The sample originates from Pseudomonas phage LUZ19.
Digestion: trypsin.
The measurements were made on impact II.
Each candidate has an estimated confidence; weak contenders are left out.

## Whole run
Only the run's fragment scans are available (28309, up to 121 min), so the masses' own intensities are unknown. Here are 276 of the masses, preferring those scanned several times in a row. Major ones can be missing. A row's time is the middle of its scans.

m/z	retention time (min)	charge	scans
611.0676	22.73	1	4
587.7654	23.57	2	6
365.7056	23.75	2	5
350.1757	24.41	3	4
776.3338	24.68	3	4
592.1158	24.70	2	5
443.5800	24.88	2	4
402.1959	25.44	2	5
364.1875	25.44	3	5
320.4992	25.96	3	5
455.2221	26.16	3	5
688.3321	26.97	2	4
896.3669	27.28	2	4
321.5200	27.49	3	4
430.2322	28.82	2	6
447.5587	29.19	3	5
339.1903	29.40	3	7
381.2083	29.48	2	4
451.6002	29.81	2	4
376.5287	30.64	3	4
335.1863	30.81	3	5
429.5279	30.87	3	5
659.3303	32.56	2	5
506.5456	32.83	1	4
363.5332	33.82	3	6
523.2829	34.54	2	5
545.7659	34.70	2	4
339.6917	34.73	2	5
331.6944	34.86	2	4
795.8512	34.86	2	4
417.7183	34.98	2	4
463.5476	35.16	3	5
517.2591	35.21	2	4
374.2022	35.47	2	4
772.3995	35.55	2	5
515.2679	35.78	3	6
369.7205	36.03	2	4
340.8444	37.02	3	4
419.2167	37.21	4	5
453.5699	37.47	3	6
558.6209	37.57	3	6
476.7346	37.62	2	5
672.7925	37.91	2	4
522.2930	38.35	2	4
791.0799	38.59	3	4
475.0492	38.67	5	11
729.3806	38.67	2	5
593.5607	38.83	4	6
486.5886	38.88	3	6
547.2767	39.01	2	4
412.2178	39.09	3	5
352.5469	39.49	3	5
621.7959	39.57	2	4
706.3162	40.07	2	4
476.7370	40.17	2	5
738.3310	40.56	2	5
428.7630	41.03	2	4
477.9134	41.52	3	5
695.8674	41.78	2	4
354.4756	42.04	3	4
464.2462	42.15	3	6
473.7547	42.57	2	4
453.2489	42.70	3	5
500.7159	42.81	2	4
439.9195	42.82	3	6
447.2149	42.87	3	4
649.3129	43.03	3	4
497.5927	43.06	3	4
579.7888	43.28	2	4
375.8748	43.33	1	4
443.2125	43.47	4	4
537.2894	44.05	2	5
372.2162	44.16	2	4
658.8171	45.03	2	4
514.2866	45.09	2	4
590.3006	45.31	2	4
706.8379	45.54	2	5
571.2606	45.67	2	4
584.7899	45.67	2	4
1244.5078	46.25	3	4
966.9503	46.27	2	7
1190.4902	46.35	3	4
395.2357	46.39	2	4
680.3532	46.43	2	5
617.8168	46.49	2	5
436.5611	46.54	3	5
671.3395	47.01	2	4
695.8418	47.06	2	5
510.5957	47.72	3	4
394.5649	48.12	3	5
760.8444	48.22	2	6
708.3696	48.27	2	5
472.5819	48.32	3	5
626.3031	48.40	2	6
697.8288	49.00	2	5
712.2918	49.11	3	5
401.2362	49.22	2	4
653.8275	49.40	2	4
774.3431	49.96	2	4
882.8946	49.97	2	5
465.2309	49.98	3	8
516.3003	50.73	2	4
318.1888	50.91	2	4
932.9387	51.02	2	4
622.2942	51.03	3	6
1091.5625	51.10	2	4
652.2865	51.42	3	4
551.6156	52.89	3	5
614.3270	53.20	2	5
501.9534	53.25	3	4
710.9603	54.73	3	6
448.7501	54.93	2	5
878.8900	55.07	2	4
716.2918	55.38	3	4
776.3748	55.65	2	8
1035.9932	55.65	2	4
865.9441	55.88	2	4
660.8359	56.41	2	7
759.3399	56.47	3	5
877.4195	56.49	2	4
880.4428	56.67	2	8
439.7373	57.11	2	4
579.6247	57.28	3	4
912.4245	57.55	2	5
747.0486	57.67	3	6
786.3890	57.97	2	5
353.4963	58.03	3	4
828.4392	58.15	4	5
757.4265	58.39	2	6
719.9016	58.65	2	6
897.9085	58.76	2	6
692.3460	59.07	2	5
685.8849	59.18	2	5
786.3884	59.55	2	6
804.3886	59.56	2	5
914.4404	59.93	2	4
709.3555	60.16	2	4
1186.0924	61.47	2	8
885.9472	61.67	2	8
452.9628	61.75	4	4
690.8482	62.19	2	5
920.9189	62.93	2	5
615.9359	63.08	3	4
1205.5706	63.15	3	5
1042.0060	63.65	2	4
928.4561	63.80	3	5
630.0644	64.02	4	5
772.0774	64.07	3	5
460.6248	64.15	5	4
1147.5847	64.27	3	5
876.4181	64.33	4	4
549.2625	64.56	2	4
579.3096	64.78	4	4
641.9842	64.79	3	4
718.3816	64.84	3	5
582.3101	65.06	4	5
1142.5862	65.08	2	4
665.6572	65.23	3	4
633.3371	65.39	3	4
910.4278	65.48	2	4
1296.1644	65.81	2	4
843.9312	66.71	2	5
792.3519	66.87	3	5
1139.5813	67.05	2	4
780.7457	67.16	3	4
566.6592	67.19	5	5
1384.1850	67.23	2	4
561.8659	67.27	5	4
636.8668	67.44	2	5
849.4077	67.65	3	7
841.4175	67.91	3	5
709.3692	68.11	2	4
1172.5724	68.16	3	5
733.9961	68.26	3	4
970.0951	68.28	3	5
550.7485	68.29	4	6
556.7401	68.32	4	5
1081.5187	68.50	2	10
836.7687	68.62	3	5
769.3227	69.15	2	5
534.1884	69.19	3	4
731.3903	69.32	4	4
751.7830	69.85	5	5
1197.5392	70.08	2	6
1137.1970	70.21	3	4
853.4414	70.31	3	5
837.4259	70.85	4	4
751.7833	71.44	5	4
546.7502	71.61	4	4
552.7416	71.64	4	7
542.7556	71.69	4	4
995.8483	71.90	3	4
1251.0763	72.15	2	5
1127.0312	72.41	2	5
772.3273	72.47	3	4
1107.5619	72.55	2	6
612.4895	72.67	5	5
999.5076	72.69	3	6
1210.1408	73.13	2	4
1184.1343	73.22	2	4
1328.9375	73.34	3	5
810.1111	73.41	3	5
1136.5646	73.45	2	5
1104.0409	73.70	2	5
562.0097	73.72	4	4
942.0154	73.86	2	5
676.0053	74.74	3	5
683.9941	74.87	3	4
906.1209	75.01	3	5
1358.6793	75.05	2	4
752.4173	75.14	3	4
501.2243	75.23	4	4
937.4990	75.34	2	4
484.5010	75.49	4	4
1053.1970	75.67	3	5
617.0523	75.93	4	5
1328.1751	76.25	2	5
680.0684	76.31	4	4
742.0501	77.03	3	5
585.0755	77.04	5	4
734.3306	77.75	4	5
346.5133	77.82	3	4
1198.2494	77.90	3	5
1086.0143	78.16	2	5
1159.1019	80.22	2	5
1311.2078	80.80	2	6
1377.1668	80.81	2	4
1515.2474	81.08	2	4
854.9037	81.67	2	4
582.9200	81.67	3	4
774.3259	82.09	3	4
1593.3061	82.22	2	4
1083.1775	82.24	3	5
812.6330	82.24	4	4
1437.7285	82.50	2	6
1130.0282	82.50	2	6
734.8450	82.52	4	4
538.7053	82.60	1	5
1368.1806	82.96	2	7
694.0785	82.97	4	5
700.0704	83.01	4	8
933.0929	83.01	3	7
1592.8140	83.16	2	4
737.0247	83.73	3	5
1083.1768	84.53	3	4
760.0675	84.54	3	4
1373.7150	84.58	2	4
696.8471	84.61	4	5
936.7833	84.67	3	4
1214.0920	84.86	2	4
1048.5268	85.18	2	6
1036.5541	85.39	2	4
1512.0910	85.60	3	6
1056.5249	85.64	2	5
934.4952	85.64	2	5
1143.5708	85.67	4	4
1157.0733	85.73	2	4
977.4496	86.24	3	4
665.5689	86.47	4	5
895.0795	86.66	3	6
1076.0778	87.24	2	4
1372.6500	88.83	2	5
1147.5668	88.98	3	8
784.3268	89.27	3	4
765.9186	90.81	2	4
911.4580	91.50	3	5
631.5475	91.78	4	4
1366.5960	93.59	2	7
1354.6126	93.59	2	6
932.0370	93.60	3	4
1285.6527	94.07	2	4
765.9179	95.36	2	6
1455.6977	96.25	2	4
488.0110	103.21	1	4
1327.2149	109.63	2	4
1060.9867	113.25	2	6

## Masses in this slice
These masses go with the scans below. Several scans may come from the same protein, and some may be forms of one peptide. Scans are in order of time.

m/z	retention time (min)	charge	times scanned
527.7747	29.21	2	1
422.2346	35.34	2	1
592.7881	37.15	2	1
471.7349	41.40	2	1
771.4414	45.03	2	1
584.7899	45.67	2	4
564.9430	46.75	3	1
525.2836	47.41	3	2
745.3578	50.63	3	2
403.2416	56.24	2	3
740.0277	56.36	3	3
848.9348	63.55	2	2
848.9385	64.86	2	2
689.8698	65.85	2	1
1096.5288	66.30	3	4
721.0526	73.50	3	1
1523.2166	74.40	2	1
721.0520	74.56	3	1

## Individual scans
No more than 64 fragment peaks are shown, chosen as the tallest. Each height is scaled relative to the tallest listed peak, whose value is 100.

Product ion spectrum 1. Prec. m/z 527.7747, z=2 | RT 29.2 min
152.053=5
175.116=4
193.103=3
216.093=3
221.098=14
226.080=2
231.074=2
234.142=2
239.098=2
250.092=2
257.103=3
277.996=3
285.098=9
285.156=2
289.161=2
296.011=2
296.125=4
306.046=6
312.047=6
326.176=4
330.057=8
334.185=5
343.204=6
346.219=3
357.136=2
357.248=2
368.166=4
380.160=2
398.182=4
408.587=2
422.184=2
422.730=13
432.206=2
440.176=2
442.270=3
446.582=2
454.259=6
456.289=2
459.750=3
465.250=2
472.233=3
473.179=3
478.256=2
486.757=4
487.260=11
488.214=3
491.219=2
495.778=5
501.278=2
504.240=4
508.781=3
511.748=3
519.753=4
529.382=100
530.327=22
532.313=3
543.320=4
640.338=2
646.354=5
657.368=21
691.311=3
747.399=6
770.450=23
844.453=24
Proposed peptide: M[+15.9949]HLNSLPAR 99%
From: Tail tubular protein B (gp34, A9J7C0)
Assignments:
y7: 770.450
y6: 657.368
b2: 285.098
y3: 343.204
y8++: 454.259
b3-CH4SO: 334.185
parent-CH4SO++: 495.778
y1: 175.116
y5: 543.320
b3: 398.182
y3-NH3: 326.176
a2: 257.103
b8-NH3++: 432.206
y4: 456.289
y6-NH3: 640.338

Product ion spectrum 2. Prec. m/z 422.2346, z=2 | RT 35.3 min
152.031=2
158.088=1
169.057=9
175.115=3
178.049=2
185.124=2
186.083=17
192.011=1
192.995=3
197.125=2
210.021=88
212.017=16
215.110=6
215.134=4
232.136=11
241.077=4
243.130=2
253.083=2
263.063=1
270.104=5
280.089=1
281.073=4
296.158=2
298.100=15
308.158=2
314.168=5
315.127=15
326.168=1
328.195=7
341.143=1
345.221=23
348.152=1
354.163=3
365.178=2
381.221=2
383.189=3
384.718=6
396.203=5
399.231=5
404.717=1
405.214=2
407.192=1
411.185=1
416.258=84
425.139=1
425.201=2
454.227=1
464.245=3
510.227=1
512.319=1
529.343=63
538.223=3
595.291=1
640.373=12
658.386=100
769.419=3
Proposed peptide: GQEIALGR 99%
From: Tail tubular protein B (gp34, A9J7C0)
Assignments:
y6: 658.386
y4: 416.258
y5: 529.343
y3: 345.221
b2: 186.083
b3: 315.127
b3-NH3: 298.100
y6-H2O: 640.373
y2: 232.136
b2-NH3: 169.057
y3-NH3: 328.195
y7-H2O++: 384.718
y2-NH3: 215.110
y4-NH3: 399.231
internal-EIA: 314.168
y1: 175.115
y7-NH3: 769.419
internal-EI: 243.130
internal-EIA-H2O: 296.158
y5-NH3: 512.319
b4-NH3: 411.185

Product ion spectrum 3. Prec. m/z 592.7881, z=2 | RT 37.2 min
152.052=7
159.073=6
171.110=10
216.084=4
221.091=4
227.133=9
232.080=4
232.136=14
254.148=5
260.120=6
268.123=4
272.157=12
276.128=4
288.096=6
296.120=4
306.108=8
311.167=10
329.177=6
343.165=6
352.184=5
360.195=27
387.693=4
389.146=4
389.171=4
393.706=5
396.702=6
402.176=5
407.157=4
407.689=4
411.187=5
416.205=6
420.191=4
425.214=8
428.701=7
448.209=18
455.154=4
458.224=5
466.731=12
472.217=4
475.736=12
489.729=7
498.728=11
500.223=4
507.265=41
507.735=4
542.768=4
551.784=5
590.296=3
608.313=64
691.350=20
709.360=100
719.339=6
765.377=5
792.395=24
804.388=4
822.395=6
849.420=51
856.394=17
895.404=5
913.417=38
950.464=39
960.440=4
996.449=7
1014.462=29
Proposed peptide: GITGM[+15.9949]TTFQGR 99%
From: Tail tubular protein B (gp34, A9J7C0)
Assignments:
y6: 709.360
y5: 608.313
y8-CH4SO: 849.420
y4: 507.265
y9-CH4SO: 950.464
y8: 913.417
y9: 1014.462
y3: 360.195
y7-CH4SO: 792.395
y6-H2O: 691.350
y8-H2O++: 448.209
y7: 856.394
y2: 232.136
b3: 272.157
y9-CH4SO++: 475.736
y9-H2O++: 498.728
b4-H2O: 311.167
b2: 171.110
internal-TGM[+15.9949]: 306.108
y9-H2O: 996.449
y7++: 428.701
b4: 329.177
y3-NH3: 343.165
y7-CH4SO++: 396.702
b3-H2O: 254.148
y8-H2O: 895.404
y7-NH3++: 420.191
internal-TGM[+15.9949]T: 407.157
y9++: 507.735
y5-H2O: 590.296

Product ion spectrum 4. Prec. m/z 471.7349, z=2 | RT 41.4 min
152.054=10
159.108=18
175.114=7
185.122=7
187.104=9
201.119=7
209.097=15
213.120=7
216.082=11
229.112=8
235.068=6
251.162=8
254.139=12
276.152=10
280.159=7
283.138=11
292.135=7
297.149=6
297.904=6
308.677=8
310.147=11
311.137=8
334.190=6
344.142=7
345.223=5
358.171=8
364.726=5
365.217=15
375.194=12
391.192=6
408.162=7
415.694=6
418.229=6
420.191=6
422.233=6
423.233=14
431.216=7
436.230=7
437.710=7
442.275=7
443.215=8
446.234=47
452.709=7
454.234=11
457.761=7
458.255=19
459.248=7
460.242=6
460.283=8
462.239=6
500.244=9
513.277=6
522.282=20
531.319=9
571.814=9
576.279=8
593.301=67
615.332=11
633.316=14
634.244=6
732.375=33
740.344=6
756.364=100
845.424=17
Proposed peptide: SVYFAAER 98%
From: Tail tubular protein B (gp34, A9J7C0)
Assignments:
y6: 756.364
y5: 593.301
y4: 446.234
y3: 375.194
b2: 187.104
y5-NH3: 576.279
y3-NH3: 358.171

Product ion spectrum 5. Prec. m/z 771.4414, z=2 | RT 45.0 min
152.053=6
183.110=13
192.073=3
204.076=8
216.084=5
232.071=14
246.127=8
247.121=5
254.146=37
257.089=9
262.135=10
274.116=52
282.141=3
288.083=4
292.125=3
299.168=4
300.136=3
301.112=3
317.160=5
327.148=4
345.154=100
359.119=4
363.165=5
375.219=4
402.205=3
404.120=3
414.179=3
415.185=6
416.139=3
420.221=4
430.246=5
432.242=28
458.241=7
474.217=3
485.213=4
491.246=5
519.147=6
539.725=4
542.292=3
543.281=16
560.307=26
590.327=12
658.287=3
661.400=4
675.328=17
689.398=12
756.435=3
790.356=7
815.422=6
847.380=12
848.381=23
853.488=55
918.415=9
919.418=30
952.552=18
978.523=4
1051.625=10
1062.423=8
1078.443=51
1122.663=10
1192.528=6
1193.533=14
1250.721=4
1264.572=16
Proposed peptide: KYQAVVPGGGIVTPR 90%
From: Tail tubular protein B (gp34, A9J7C0)
Assignments:
y9: 853.488
y10: 952.552
b6: 689.398
b5: 590.327
y11: 1051.625
y12: 1122.663
b3: 420.221
y13: 1250.721
a6: 661.400
y8: 756.435

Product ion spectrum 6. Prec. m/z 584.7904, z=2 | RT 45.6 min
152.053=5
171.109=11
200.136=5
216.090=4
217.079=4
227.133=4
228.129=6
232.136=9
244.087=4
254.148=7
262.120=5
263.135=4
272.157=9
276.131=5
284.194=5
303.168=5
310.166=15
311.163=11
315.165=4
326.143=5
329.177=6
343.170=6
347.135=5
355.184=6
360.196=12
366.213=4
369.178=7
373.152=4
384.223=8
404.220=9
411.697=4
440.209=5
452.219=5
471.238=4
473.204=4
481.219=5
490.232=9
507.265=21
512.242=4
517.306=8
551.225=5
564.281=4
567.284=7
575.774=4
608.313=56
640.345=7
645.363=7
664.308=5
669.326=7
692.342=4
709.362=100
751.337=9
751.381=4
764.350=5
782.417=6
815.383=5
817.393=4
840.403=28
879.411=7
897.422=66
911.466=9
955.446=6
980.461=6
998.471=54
Relative to scan 3, this peptide measures about 16.00 Da lighter. The peaks in common include that scan's b3, b4, y3, y4, y5 and y6. Shifted by that mass: that scan's y7 to 840.403, y8 to 897.422, y9 to 998.471.
Proposed peptide: GITGMTTFQGR 99%
From: Tail tubular protein B (gp34, A9J7C0)
Assignments:
y6: 709.362
y8: 897.422
y5: 608.313
y9: 998.471
y7: 840.403
y4: 507.265
y3: 360.196
b3: 272.157
y4-NH3: 490.232
y8-H2O: 879.411
b3-H2O: 254.148
y3-NH3: 343.170
y6++: 355.184
b4: 329.177
y9-H2O: 980.461
y8-H2O++: 440.209
y6-NH3: 692.342
y7-H2O++: 411.697

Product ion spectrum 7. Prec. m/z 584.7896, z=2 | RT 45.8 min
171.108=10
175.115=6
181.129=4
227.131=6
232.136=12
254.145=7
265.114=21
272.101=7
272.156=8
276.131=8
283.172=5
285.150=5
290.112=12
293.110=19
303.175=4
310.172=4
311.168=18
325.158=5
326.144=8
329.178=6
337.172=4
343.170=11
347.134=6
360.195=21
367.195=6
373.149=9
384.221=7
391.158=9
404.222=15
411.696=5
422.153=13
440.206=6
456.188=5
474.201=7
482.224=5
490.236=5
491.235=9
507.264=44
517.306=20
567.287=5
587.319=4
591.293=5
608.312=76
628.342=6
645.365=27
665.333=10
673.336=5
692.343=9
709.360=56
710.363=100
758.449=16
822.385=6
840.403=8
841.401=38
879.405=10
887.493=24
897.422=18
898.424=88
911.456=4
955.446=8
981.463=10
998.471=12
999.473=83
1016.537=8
Same precursor as scan 6 and at about the same time. Shared peaks include scan 6's b4, y3, y4, y5, y6, y7, y8 and y9.
Proposed peptide: GITGMTTFQGR 99%
From: Tail tubular protein B (gp34, A9J7C0)
Assignments:
y5: 608.312
y6: 709.360
y4: 507.264
y3: 360.195
y8: 897.422
b4-H2O: 311.168
y2: 232.136
y9: 998.471
y3-NH3: 343.170
y9-NH3: 981.463
y8-H2O: 879.405
y9-NH3++: 491.235
y6-NH3: 692.343
y7: 840.403
b3: 272.156
b3-H2O: 254.145
y8-H2O++: 440.206
y7-H2O: 822.385
b4: 329.178
y1: 175.115
y7-H2O++: 411.696
y5-NH3: 591.293
y4-NH3: 490.236

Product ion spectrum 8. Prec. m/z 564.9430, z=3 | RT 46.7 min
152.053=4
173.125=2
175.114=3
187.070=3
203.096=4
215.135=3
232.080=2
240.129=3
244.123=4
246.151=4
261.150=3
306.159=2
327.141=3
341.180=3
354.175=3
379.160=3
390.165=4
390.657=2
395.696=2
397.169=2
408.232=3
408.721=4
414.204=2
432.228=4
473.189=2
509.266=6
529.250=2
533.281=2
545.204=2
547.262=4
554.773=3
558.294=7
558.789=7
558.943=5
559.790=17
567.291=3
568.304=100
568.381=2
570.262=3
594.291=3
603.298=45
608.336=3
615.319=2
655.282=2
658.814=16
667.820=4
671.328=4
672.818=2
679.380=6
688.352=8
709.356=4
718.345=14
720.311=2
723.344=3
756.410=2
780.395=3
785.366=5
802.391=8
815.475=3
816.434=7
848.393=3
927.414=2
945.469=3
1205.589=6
Proposed peptide: GSLTEPYEHAVTFNK 99%
From: Tail tubular protein B (gp34, A9J7C0)
Assignments:
y10++: 603.298
y11-H2O++: 658.814
y12++: 718.345
y7: 816.434
y4: 509.266
y6: 679.380
y10: 1205.589
parent-H2O+++: 558.943
internal-EPY: 390.165
y7++: 408.721
y11++: 667.820
y8: 945.469
y9++: 554.773
b4-H2O: 341.180
y5: 608.336
y10-H2O++: 594.291

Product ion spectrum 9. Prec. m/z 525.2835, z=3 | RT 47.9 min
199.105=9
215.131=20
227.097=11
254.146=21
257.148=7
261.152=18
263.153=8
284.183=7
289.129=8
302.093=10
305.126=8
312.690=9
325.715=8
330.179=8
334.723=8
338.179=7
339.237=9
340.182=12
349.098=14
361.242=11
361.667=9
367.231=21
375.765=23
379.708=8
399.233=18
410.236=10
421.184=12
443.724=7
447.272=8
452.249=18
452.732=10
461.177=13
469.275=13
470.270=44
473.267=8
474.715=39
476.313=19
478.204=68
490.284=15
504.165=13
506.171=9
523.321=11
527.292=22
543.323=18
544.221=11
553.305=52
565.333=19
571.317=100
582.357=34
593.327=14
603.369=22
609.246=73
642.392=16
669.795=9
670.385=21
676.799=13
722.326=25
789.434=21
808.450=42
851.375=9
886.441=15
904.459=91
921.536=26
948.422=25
Proposed peptide: RIEATVDGELELTK 99%
From: Tail tubular protein B (gp34, A9J7C0)
Assignments:
b5: 571.317
y8: 904.459
b5-H2O: 553.305
b4: 470.270
y5: 603.369
y7: 789.434
b6: 670.385
b3: 399.233
a5: 543.323
a6: 642.392
y4: 490.284
y8-H2O: 886.441
y3: 361.242
y8++: 452.732
y8-H2O++: 443.724

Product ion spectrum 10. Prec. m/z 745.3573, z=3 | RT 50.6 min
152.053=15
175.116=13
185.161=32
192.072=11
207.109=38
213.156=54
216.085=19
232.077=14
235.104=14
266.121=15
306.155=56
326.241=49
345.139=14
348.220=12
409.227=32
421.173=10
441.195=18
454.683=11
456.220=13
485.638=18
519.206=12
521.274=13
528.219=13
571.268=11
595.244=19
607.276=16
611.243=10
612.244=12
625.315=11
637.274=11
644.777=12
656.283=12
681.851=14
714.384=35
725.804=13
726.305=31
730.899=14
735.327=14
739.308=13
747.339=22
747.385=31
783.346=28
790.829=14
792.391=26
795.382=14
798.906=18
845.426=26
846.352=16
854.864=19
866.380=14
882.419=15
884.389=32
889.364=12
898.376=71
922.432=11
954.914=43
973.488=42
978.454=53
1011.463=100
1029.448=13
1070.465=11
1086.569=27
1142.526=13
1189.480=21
Proposed peptide: LVLLSQEYVC[+57.0215]M[+15.9949]SASNNPHR 99%
From: Tail tubular protein B (gp34, A9J7C0)
Assignments:
y17++: 1011.463
y15++: 898.376
b2: 213.156
b3: 326.241
y16++: 954.914
y3: 409.227
y12++: 726.305
y10: 1189.480
y10++: 595.244
y14++: 854.864
y14-NH3++: 846.352
y8: 882.419
y7: 795.382
y13++: 790.829
y15-CH4SO++: 866.380
internal-SQE: 345.139
y9: 1029.448
y1: 175.116
y15-H2O++: 889.364
y11++: 644.777
internal-QEY: 421.173

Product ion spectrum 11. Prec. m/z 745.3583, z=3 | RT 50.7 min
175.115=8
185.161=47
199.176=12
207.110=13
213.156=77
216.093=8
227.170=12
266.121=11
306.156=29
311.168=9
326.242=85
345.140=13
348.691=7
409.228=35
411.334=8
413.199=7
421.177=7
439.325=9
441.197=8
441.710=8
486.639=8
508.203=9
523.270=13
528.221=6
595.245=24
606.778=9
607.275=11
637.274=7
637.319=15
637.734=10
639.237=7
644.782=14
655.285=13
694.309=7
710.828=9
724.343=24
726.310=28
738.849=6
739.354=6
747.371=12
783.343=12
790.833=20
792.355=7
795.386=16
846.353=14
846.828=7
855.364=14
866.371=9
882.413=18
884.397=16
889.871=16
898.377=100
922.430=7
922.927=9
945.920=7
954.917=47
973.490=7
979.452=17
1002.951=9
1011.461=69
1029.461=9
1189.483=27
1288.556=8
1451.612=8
Same precursor as scan 10 and at about the same time. The peaks in common include that scan's y10, y10++, y11++, y12++, y13++, y15++, y16++ and y17++.
Proposed peptide: LVLLSQEYVC[+57.0215]M[+15.9949]SASNNPHR 99%
From: Tail tubular protein B (gp34, A9J7C0)
Assignments:
y15++: 898.377
b3: 326.242
b2: 213.156
y17++: 1011.461
y16++: 954.917
y3: 409.228
y12++: 726.310
y10: 1189.483
y6: 724.343
y10++: 595.245
y13++: 790.833
y8: 882.413
y15-NH3++: 889.871
y7: 795.386
y5: 637.319
y11++: 644.782
y14-NH3++: 846.353
y4: 523.270
internal-SQE: 345.140
b4: 439.325
internal-SQEY: 508.203
y17-NH3++: 1002.951
y9: 1029.461
y15-CH4SO++: 866.371
a4: 411.334
y8++: 441.710
y11: 1288.556
y12: 1451.612
y12-CH4SO++: 694.309
y16-H2O++: 945.920
parent-H2O+++: 739.354

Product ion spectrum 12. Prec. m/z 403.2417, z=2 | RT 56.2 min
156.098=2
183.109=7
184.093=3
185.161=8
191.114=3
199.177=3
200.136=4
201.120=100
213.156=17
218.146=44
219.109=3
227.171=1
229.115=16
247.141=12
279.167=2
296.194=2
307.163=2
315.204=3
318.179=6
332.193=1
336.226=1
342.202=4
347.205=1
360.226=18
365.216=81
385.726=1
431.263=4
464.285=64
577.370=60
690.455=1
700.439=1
Proposed peptide: DLIVFAK 99%
From: Tail tubular protein B (gp34, A9J7C0)
Assignments:
a2: 201.120
y3: 365.216
y4: 464.285
y5: 577.370
y2: 218.146
internal-IVF: 360.226
b2: 229.115
internal-VF: 247.141
internal-VFA: 318.179
internal-IVFA: 431.263
b3: 342.202
y6: 690.455
y3-H2O: 347.205

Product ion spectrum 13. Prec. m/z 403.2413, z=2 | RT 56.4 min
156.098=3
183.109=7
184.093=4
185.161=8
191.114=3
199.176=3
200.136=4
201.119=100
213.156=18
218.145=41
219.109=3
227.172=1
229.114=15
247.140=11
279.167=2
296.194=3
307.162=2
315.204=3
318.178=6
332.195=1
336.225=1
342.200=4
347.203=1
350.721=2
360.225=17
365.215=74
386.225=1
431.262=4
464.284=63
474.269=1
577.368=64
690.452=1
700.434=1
Same precursor as scan 12 and at about the same time. Recurring here: that scan's b2, b3, y2, y3, y4, y5 and y6.
Proposed peptide: DLIVFAK 98%
From: Tail tubular protein B (gp34, A9J7C0)
Assignments:
a2: 201.119
y3: 365.215
y5: 577.368
y4: 464.284
y2: 218.145
internal-IVF: 360.225
b2: 229.114
internal-VFA: 318.178
internal-IVFA: 431.262
b3: 342.200
y3-H2O: 347.203
y6: 690.452

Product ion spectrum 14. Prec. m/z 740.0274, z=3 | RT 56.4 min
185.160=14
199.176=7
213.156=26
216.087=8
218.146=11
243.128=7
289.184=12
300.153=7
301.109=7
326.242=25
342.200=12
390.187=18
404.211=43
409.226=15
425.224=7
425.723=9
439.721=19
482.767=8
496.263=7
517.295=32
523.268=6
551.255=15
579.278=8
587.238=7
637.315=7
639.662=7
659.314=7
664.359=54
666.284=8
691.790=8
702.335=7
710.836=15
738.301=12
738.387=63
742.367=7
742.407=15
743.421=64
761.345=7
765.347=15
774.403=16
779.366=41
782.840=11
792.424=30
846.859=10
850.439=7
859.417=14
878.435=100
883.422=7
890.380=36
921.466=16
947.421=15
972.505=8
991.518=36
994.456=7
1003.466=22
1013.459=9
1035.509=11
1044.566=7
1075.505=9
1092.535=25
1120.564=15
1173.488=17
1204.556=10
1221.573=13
Compared with scan 10, this peptide measures about 15.99 Da lighter. Recurring here: scan 10's b2, b3 and y3. Shifted by that mass, divided by the ion's charge: that scan's y9 to 1013.459, y10 to 1173.488, y10++ to 587.238, y13++ to 782.840, y14++ to 846.859.
Proposed peptide: LVLLSQEYVC[+57.0215]MSASNNPHR 99%
From: Tail tubular protein B (gp34, A9J7C0)
Assignments:
y15++: 890.380
b2: 213.156
b3: 326.242
y17++: 1003.466
y10: 1173.488
y3: 409.226
y13++: 782.840
y14++: 846.859
y9: 1013.459
y5: 637.315
y10++: 587.238
y18+++: 702.335
y17-H2O++: 994.456
y4: 523.268

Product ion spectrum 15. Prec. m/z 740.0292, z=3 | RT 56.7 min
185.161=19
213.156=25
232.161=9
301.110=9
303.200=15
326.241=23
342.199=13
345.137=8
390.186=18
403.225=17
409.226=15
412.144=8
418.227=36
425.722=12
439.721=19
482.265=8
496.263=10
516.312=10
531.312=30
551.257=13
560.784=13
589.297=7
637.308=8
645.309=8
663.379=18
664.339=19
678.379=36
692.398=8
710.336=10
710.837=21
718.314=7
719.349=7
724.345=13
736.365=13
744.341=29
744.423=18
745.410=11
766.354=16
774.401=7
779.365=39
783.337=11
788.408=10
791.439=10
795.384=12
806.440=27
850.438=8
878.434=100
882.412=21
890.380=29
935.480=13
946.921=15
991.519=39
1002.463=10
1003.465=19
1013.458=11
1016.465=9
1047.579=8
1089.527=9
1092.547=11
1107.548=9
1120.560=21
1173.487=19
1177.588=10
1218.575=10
Same precursor as scan 14 and at about the same time. Recurring here: that scan's b2, b3, y3, y5, y9, y10, y15++ and y17++.
Proposed peptide: LVLLSQEYVC[+57.0215]MSASNNPHR 99%
From: Tail tubular protein B (gp34, A9J7C0)
Assignments:
y15++: 890.380
b2: 213.156
b3: 326.241
y8: 882.412
y17++: 1003.465
y10: 1173.487
y3: 409.226
y16++: 946.921
y6: 724.345
y7: 795.384
y9: 1013.458
internal-SQE: 345.137
y5: 637.308
y12++: 718.314

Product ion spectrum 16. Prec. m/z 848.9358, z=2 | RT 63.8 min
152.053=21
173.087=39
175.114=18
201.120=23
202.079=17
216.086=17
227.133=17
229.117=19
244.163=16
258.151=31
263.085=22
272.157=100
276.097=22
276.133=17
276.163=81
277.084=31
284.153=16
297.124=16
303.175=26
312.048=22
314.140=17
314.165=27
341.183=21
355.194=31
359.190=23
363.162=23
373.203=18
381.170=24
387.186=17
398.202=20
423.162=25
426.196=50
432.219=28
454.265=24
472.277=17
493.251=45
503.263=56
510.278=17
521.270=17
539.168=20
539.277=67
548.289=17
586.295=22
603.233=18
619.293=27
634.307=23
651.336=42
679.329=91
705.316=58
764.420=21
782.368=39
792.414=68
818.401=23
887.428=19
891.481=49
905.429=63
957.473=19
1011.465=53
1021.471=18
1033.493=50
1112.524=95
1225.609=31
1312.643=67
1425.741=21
Proposed peptide: TAVISITTQYDLDTR 99%
From: Tail tubular protein B (gp34, A9J7C0)
Assignments:
b3: 272.157
y9: 1112.524
y2: 276.163
y11: 1312.643
y8: 1011.465
y6: 782.368
y2-H2O: 258.151
y10: 1225.609
y5: 619.293
b5-H2O: 454.265
y12: 1425.741
b5: 472.277
a3: 244.163

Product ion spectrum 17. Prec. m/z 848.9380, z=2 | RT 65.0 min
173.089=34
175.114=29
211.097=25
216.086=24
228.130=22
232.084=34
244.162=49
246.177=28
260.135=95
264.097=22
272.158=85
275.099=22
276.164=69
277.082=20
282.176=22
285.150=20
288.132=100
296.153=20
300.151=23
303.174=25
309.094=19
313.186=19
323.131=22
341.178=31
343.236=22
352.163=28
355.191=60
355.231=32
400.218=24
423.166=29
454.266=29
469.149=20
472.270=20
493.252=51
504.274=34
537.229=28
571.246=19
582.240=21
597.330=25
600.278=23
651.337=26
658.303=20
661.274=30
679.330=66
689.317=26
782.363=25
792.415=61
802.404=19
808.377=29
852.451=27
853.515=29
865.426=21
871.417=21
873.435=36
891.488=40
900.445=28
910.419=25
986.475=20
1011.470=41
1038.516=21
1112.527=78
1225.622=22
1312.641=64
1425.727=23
Same precursor as scan 16. Recurring here: that scan's b5, y2, y6, y8, y9, y10, y11 and y12.
Proposed peptide: TAVISITTQYDLDTR 99%
From: Tail tubular protein B (gp34, A9J7C0)
Assignments:
b3: 272.158
y9: 1112.527
y2: 276.164
y11: 1312.641
a3: 244.162
y8: 1011.470
b2: 173.089
y4: 504.274
b5-H2O: 454.266
y1: 175.114
y7: 910.419
y6: 782.363
y12: 1425.727
y10: 1225.622
b5: 472.270

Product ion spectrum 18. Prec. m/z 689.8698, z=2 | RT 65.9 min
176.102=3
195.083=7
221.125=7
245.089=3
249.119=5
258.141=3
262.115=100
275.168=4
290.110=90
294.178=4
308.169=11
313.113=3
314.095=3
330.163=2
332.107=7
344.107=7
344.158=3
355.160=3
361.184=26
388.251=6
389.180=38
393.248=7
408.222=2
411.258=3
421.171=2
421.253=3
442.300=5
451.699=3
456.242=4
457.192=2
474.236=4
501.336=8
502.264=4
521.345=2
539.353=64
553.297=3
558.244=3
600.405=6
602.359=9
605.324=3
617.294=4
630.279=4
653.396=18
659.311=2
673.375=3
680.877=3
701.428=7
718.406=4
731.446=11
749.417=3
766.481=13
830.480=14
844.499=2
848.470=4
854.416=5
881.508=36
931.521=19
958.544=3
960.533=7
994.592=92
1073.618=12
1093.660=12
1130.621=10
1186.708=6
Proposed peptide: FTGDNLMVLIQK 90%
From: Tail tubular protein B (gp34, A9J7C0)
Assignments:
y9: 1073.618
y6: 731.446
y10: 1130.621
y4: 501.336
a2: 221.125
y3: 388.251
y5: 600.405
b2: 249.119
b6-H2O: 630.279
y2: 275.168
parent-H2O++: 680.877
y2-NH3: 258.141
b4: 421.171

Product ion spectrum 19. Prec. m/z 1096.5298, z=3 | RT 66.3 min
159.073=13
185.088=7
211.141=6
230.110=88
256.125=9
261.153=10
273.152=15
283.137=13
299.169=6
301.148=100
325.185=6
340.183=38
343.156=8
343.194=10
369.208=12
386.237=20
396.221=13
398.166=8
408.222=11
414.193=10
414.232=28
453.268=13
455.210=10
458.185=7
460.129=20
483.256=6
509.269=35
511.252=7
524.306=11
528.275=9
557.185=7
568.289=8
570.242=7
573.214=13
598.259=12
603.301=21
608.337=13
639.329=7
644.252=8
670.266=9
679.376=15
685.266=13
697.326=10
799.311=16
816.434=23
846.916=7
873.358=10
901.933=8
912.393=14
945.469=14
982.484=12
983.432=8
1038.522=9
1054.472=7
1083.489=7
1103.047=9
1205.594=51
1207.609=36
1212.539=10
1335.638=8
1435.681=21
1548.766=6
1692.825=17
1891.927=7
Relative to scan 8, this peptide measures about 1594.76 Da heavier. Recurring here: that scan's y4, y5, y6, y7, y8, y10 and y10++.
Proposed peptide: SAAALNDDDPIEIAAQGSLTEPYEHAVTFNK 99%
From: Tail tubular protein B (gp34, A9J7C0)
Assignments:
b4: 301.148
b3: 230.110
y10: 1205.594
internal-PIE: 340.183
y4: 509.269
b5: 414.232
y7: 816.434
y12: 1435.681
y10++: 603.301
a5: 386.237
internal-NDDD: 460.129
y15: 1692.825
y6: 679.376
y8: 945.469
b5-H2O: 396.221
y5: 608.337
internal-PIEI: 453.268
b4-H2O: 283.137
internal-PYEHA: 598.259
internal-PIEIA: 524.306
y3: 408.222
b12: 1212.539
internal-PYEHAV: 697.326
b9: 873.358
y2: 261.153
internal-DPIE: 455.210
b6: 528.275
y19++: 1038.522
y20++: 1103.047
y16-H2O++: 901.933
b6-NH3: 511.252
b11: 1083.489
y17: 1891.927
y15++: 846.916
internal-LNDD: 458.185
internal-ALN: 299.169
y13: 1548.766

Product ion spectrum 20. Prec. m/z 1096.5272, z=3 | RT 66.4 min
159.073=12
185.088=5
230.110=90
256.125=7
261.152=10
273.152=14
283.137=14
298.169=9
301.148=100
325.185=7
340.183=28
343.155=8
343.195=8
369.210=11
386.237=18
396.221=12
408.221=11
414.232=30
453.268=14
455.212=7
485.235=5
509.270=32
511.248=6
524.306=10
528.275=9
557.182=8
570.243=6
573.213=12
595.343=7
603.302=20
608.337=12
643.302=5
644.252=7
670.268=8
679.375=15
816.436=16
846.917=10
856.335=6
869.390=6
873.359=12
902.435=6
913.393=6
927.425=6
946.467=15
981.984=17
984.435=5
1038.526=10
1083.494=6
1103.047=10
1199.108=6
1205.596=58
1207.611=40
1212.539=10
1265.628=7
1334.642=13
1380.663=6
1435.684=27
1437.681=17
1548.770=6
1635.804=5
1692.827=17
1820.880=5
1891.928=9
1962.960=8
The same precursor as scan 19 and at about the same time. Shared peaks include scan 19's y10++, y12, y13, y15, y15++, y17, y19++ and y20++.
Proposed peptide: SAAALNDDDPIEIAAQGSLTEPYEHAVTFNK 99%
From: Tail tubular protein B (gp34, A9J7C0)
Assignments:
b4: 301.148
b3: 230.110
y10: 1205.596
y4: 509.270
b5: 414.232
y12: 1435.684
y10++: 603.302
a5: 386.237
y18++: 981.984
y15: 1692.827
y26++: 1437.681
y7: 816.436
y6: 679.375
y17++: 946.467
internal-PIEI: 453.268
b4-H2O: 283.137
y11: 1334.642
y5: 608.337
b9: 873.359
b5-H2O: 396.221
y3: 408.221
y20++: 1103.047
b12: 1212.539
y15++: 846.917
y2: 261.152
y19++: 1038.526
internal-PIEIA: 524.306
b6: 528.275
y17: 1891.928
y18: 1962.960
internal-DPIE: 455.212
internal-PIEIAA: 595.343
y23++: 1265.628
y25++: 1380.663
b6-NH3: 511.248
y16-NH3++: 902.435
y13: 1548.770
b11: 1083.494
y22-H2O++: 1199.108
b9-NH3: 856.335
b7: 643.302
y16: 1820.880
y14: 1635.804

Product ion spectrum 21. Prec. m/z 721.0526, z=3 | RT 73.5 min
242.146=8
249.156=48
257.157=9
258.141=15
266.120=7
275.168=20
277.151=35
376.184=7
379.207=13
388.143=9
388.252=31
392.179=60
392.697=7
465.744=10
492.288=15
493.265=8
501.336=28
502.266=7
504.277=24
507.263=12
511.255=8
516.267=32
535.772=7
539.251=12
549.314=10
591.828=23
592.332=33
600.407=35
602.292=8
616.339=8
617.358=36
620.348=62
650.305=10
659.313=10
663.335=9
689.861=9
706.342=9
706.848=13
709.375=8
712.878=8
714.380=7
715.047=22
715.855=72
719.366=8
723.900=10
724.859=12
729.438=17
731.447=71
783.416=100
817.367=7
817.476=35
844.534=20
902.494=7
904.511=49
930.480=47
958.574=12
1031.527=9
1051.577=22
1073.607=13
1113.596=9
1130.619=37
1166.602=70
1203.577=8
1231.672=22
Relative to scan 18, the neutral mass is about 782.41 Da heavier. Shared peaks include that scan's y2, y3, y4, y5, y6, y9 and y10. Shifted by that mass: scan 18's b2 to 1031.527 (b9 here), b4 to 1203.577 (b11 here).
Proposed peptide: HQIIGAYFTGDNLMVLIQK 99%
From: Tail tubular protein B (gp34, A9J7C0)
Assignments:
b7: 783.416
b13++: 715.855
y6: 731.447
b6: 620.348
b8: 930.480
y10: 1130.619
y5: 600.407
b9++: 516.267
y3: 388.252
y4: 501.336
y11: 1231.672
parent-H2O+++: 715.047
y7: 844.534
y2: 275.168
y2-NH3: 258.141
b4: 492.288
b3: 379.207
y9: 1073.607
b13-H2O++: 706.848
y8: 958.574
b9-H2O++: 507.263
b12++: 659.313
b5: 549.314
b12-H2O++: 650.305
b8++: 465.744
b9: 1031.527
internal-TGDN: 388.143
y10-NH3: 1113.596
b11++: 602.292
y11++: 616.339
b11: 1203.577
b10-H2O++: 535.772

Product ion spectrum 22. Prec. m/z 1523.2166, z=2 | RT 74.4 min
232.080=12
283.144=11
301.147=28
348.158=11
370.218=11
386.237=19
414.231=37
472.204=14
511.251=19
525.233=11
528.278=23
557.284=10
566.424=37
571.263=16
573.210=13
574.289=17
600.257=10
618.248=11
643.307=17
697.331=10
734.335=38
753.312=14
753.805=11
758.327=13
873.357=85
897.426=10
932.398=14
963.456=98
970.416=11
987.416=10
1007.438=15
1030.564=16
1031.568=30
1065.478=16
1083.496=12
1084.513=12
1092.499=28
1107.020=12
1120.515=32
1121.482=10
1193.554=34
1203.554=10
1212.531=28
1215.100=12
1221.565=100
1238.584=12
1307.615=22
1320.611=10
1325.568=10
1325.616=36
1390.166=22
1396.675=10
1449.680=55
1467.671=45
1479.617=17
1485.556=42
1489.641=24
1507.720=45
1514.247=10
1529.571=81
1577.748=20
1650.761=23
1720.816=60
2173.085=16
Relative to scan 20, the neutral mass is about 242.14 Da lighter. Shared peaks include that scan's b4, b5, b6, b7, b9, b11 and b12. Shifted by that mass: scan 20's y7 to 574.289 (y5 here), y10 to 963.456 (y8 here), y11 to 1092.499 (y9 here), y12 to 1193.554 (y10 here), y18 to 1720.816 (y16 here).
Proposed peptide: SAAALNDDDPIEIAAQGSLTEPYEHAVTF 99%
From: Tail tubular protein B (gp34, A9J7C0)
Assignments:
y8: 963.456
b9: 873.357
y16: 1720.816
b15-H2O: 1449.680
b15: 1467.671
b5: 414.231
b13: 1325.616
y10: 1193.554
b4: 301.147
b12: 1212.531
y9: 1092.499
b6: 528.278
b27++: 1390.166
b13-H2O: 1307.615
b16-H2O: 1577.748
b6-NH3: 511.251
a5: 386.237
b7: 643.307
y5: 574.289
b11-H2O: 1065.478
y20: 2173.085
b8: 758.327
b11: 1083.496
b10: 970.416
b4-H2O: 283.144
b14: 1396.675
internal-PYEHAV: 697.331

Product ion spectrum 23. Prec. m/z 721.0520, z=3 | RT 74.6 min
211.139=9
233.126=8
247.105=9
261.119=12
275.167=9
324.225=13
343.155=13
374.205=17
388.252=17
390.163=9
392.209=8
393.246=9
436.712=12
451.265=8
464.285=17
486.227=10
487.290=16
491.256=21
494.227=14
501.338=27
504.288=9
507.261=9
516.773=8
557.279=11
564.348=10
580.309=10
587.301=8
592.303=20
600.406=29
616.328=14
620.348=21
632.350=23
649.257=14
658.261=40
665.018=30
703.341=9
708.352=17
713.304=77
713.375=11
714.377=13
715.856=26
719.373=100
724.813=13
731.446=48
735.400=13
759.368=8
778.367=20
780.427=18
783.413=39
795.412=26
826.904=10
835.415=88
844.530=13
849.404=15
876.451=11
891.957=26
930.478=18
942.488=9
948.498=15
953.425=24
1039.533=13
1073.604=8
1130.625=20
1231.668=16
The same precursor as scan 21. Shared peaks include scan 21's y3, y4, y5, y6, y7, y9, y10 and y11.
Proposed peptide: HQIIGAYFTGDNLMVLIQK 99%
From: Tail tubular protein B (gp34, A9J7C0)
Assignments:
y6: 731.446
b7: 783.413
y5: 600.406
y4: 501.338
b13++: 715.856
b6: 620.348
y10: 1130.625
b8: 930.478
y3: 388.252
y11: 1231.668
y7: 844.530
y2: 275.167
b9-H2O++: 507.261
b7++: 392.209
y9: 1073.604

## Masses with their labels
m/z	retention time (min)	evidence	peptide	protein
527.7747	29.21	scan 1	M[+15.9949]HLNSLPAR	gp34
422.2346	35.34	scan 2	GQEIALGR	gp34
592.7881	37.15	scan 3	GITGM[+15.9949]TTFQGR	gp34
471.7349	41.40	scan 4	SVYFAAER	gp34
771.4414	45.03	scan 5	KYQAVVPGGGIVTPR	gp34
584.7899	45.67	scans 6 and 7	GITGMTTFQGR	gp34
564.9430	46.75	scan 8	GSLTEPYEHAVTFNK	gp34
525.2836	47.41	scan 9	RIEATVDGELELTK	gp34
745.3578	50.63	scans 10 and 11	LVLLSQEYVC[+57.0215]M[+15.9949]SASNNPHR	gp34
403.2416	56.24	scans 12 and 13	DLIVFAK	gp34
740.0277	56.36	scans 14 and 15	LVLLSQEYVC[+57.0215]MSASNNPHR	gp34
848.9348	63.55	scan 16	TAVISITTQYDLDTR	gp34
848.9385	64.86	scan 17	TAVISITTQYDLDTR	gp34
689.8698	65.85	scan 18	FTGDNLMVLIQK	gp34
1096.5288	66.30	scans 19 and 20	SAAALNDDDPIEIAAQGSLTEPYEHAVTFNK	gp34
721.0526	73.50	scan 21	HQIIGAYFTGDNLMVLIQK	gp34
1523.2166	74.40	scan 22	SAAALNDDDPIEIAAQGSLTEPYEHAVTF	gp34
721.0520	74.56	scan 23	HQIIGAYFTGDNLMVLIQK	gp34

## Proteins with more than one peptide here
- Scans 1, 2, 3, 4, 5, 6, 7, 8, 9, 10, 11, 12, 13, 14, 15, 16, 17, 18, 19, 20, 21, 22 and 23: 14 peptides of Tail tubular protein B (gp34, A9J7C0). These scans cover residues 389-418, 423-490, 499-506, 589-624 and 637-650 of its 826 residues.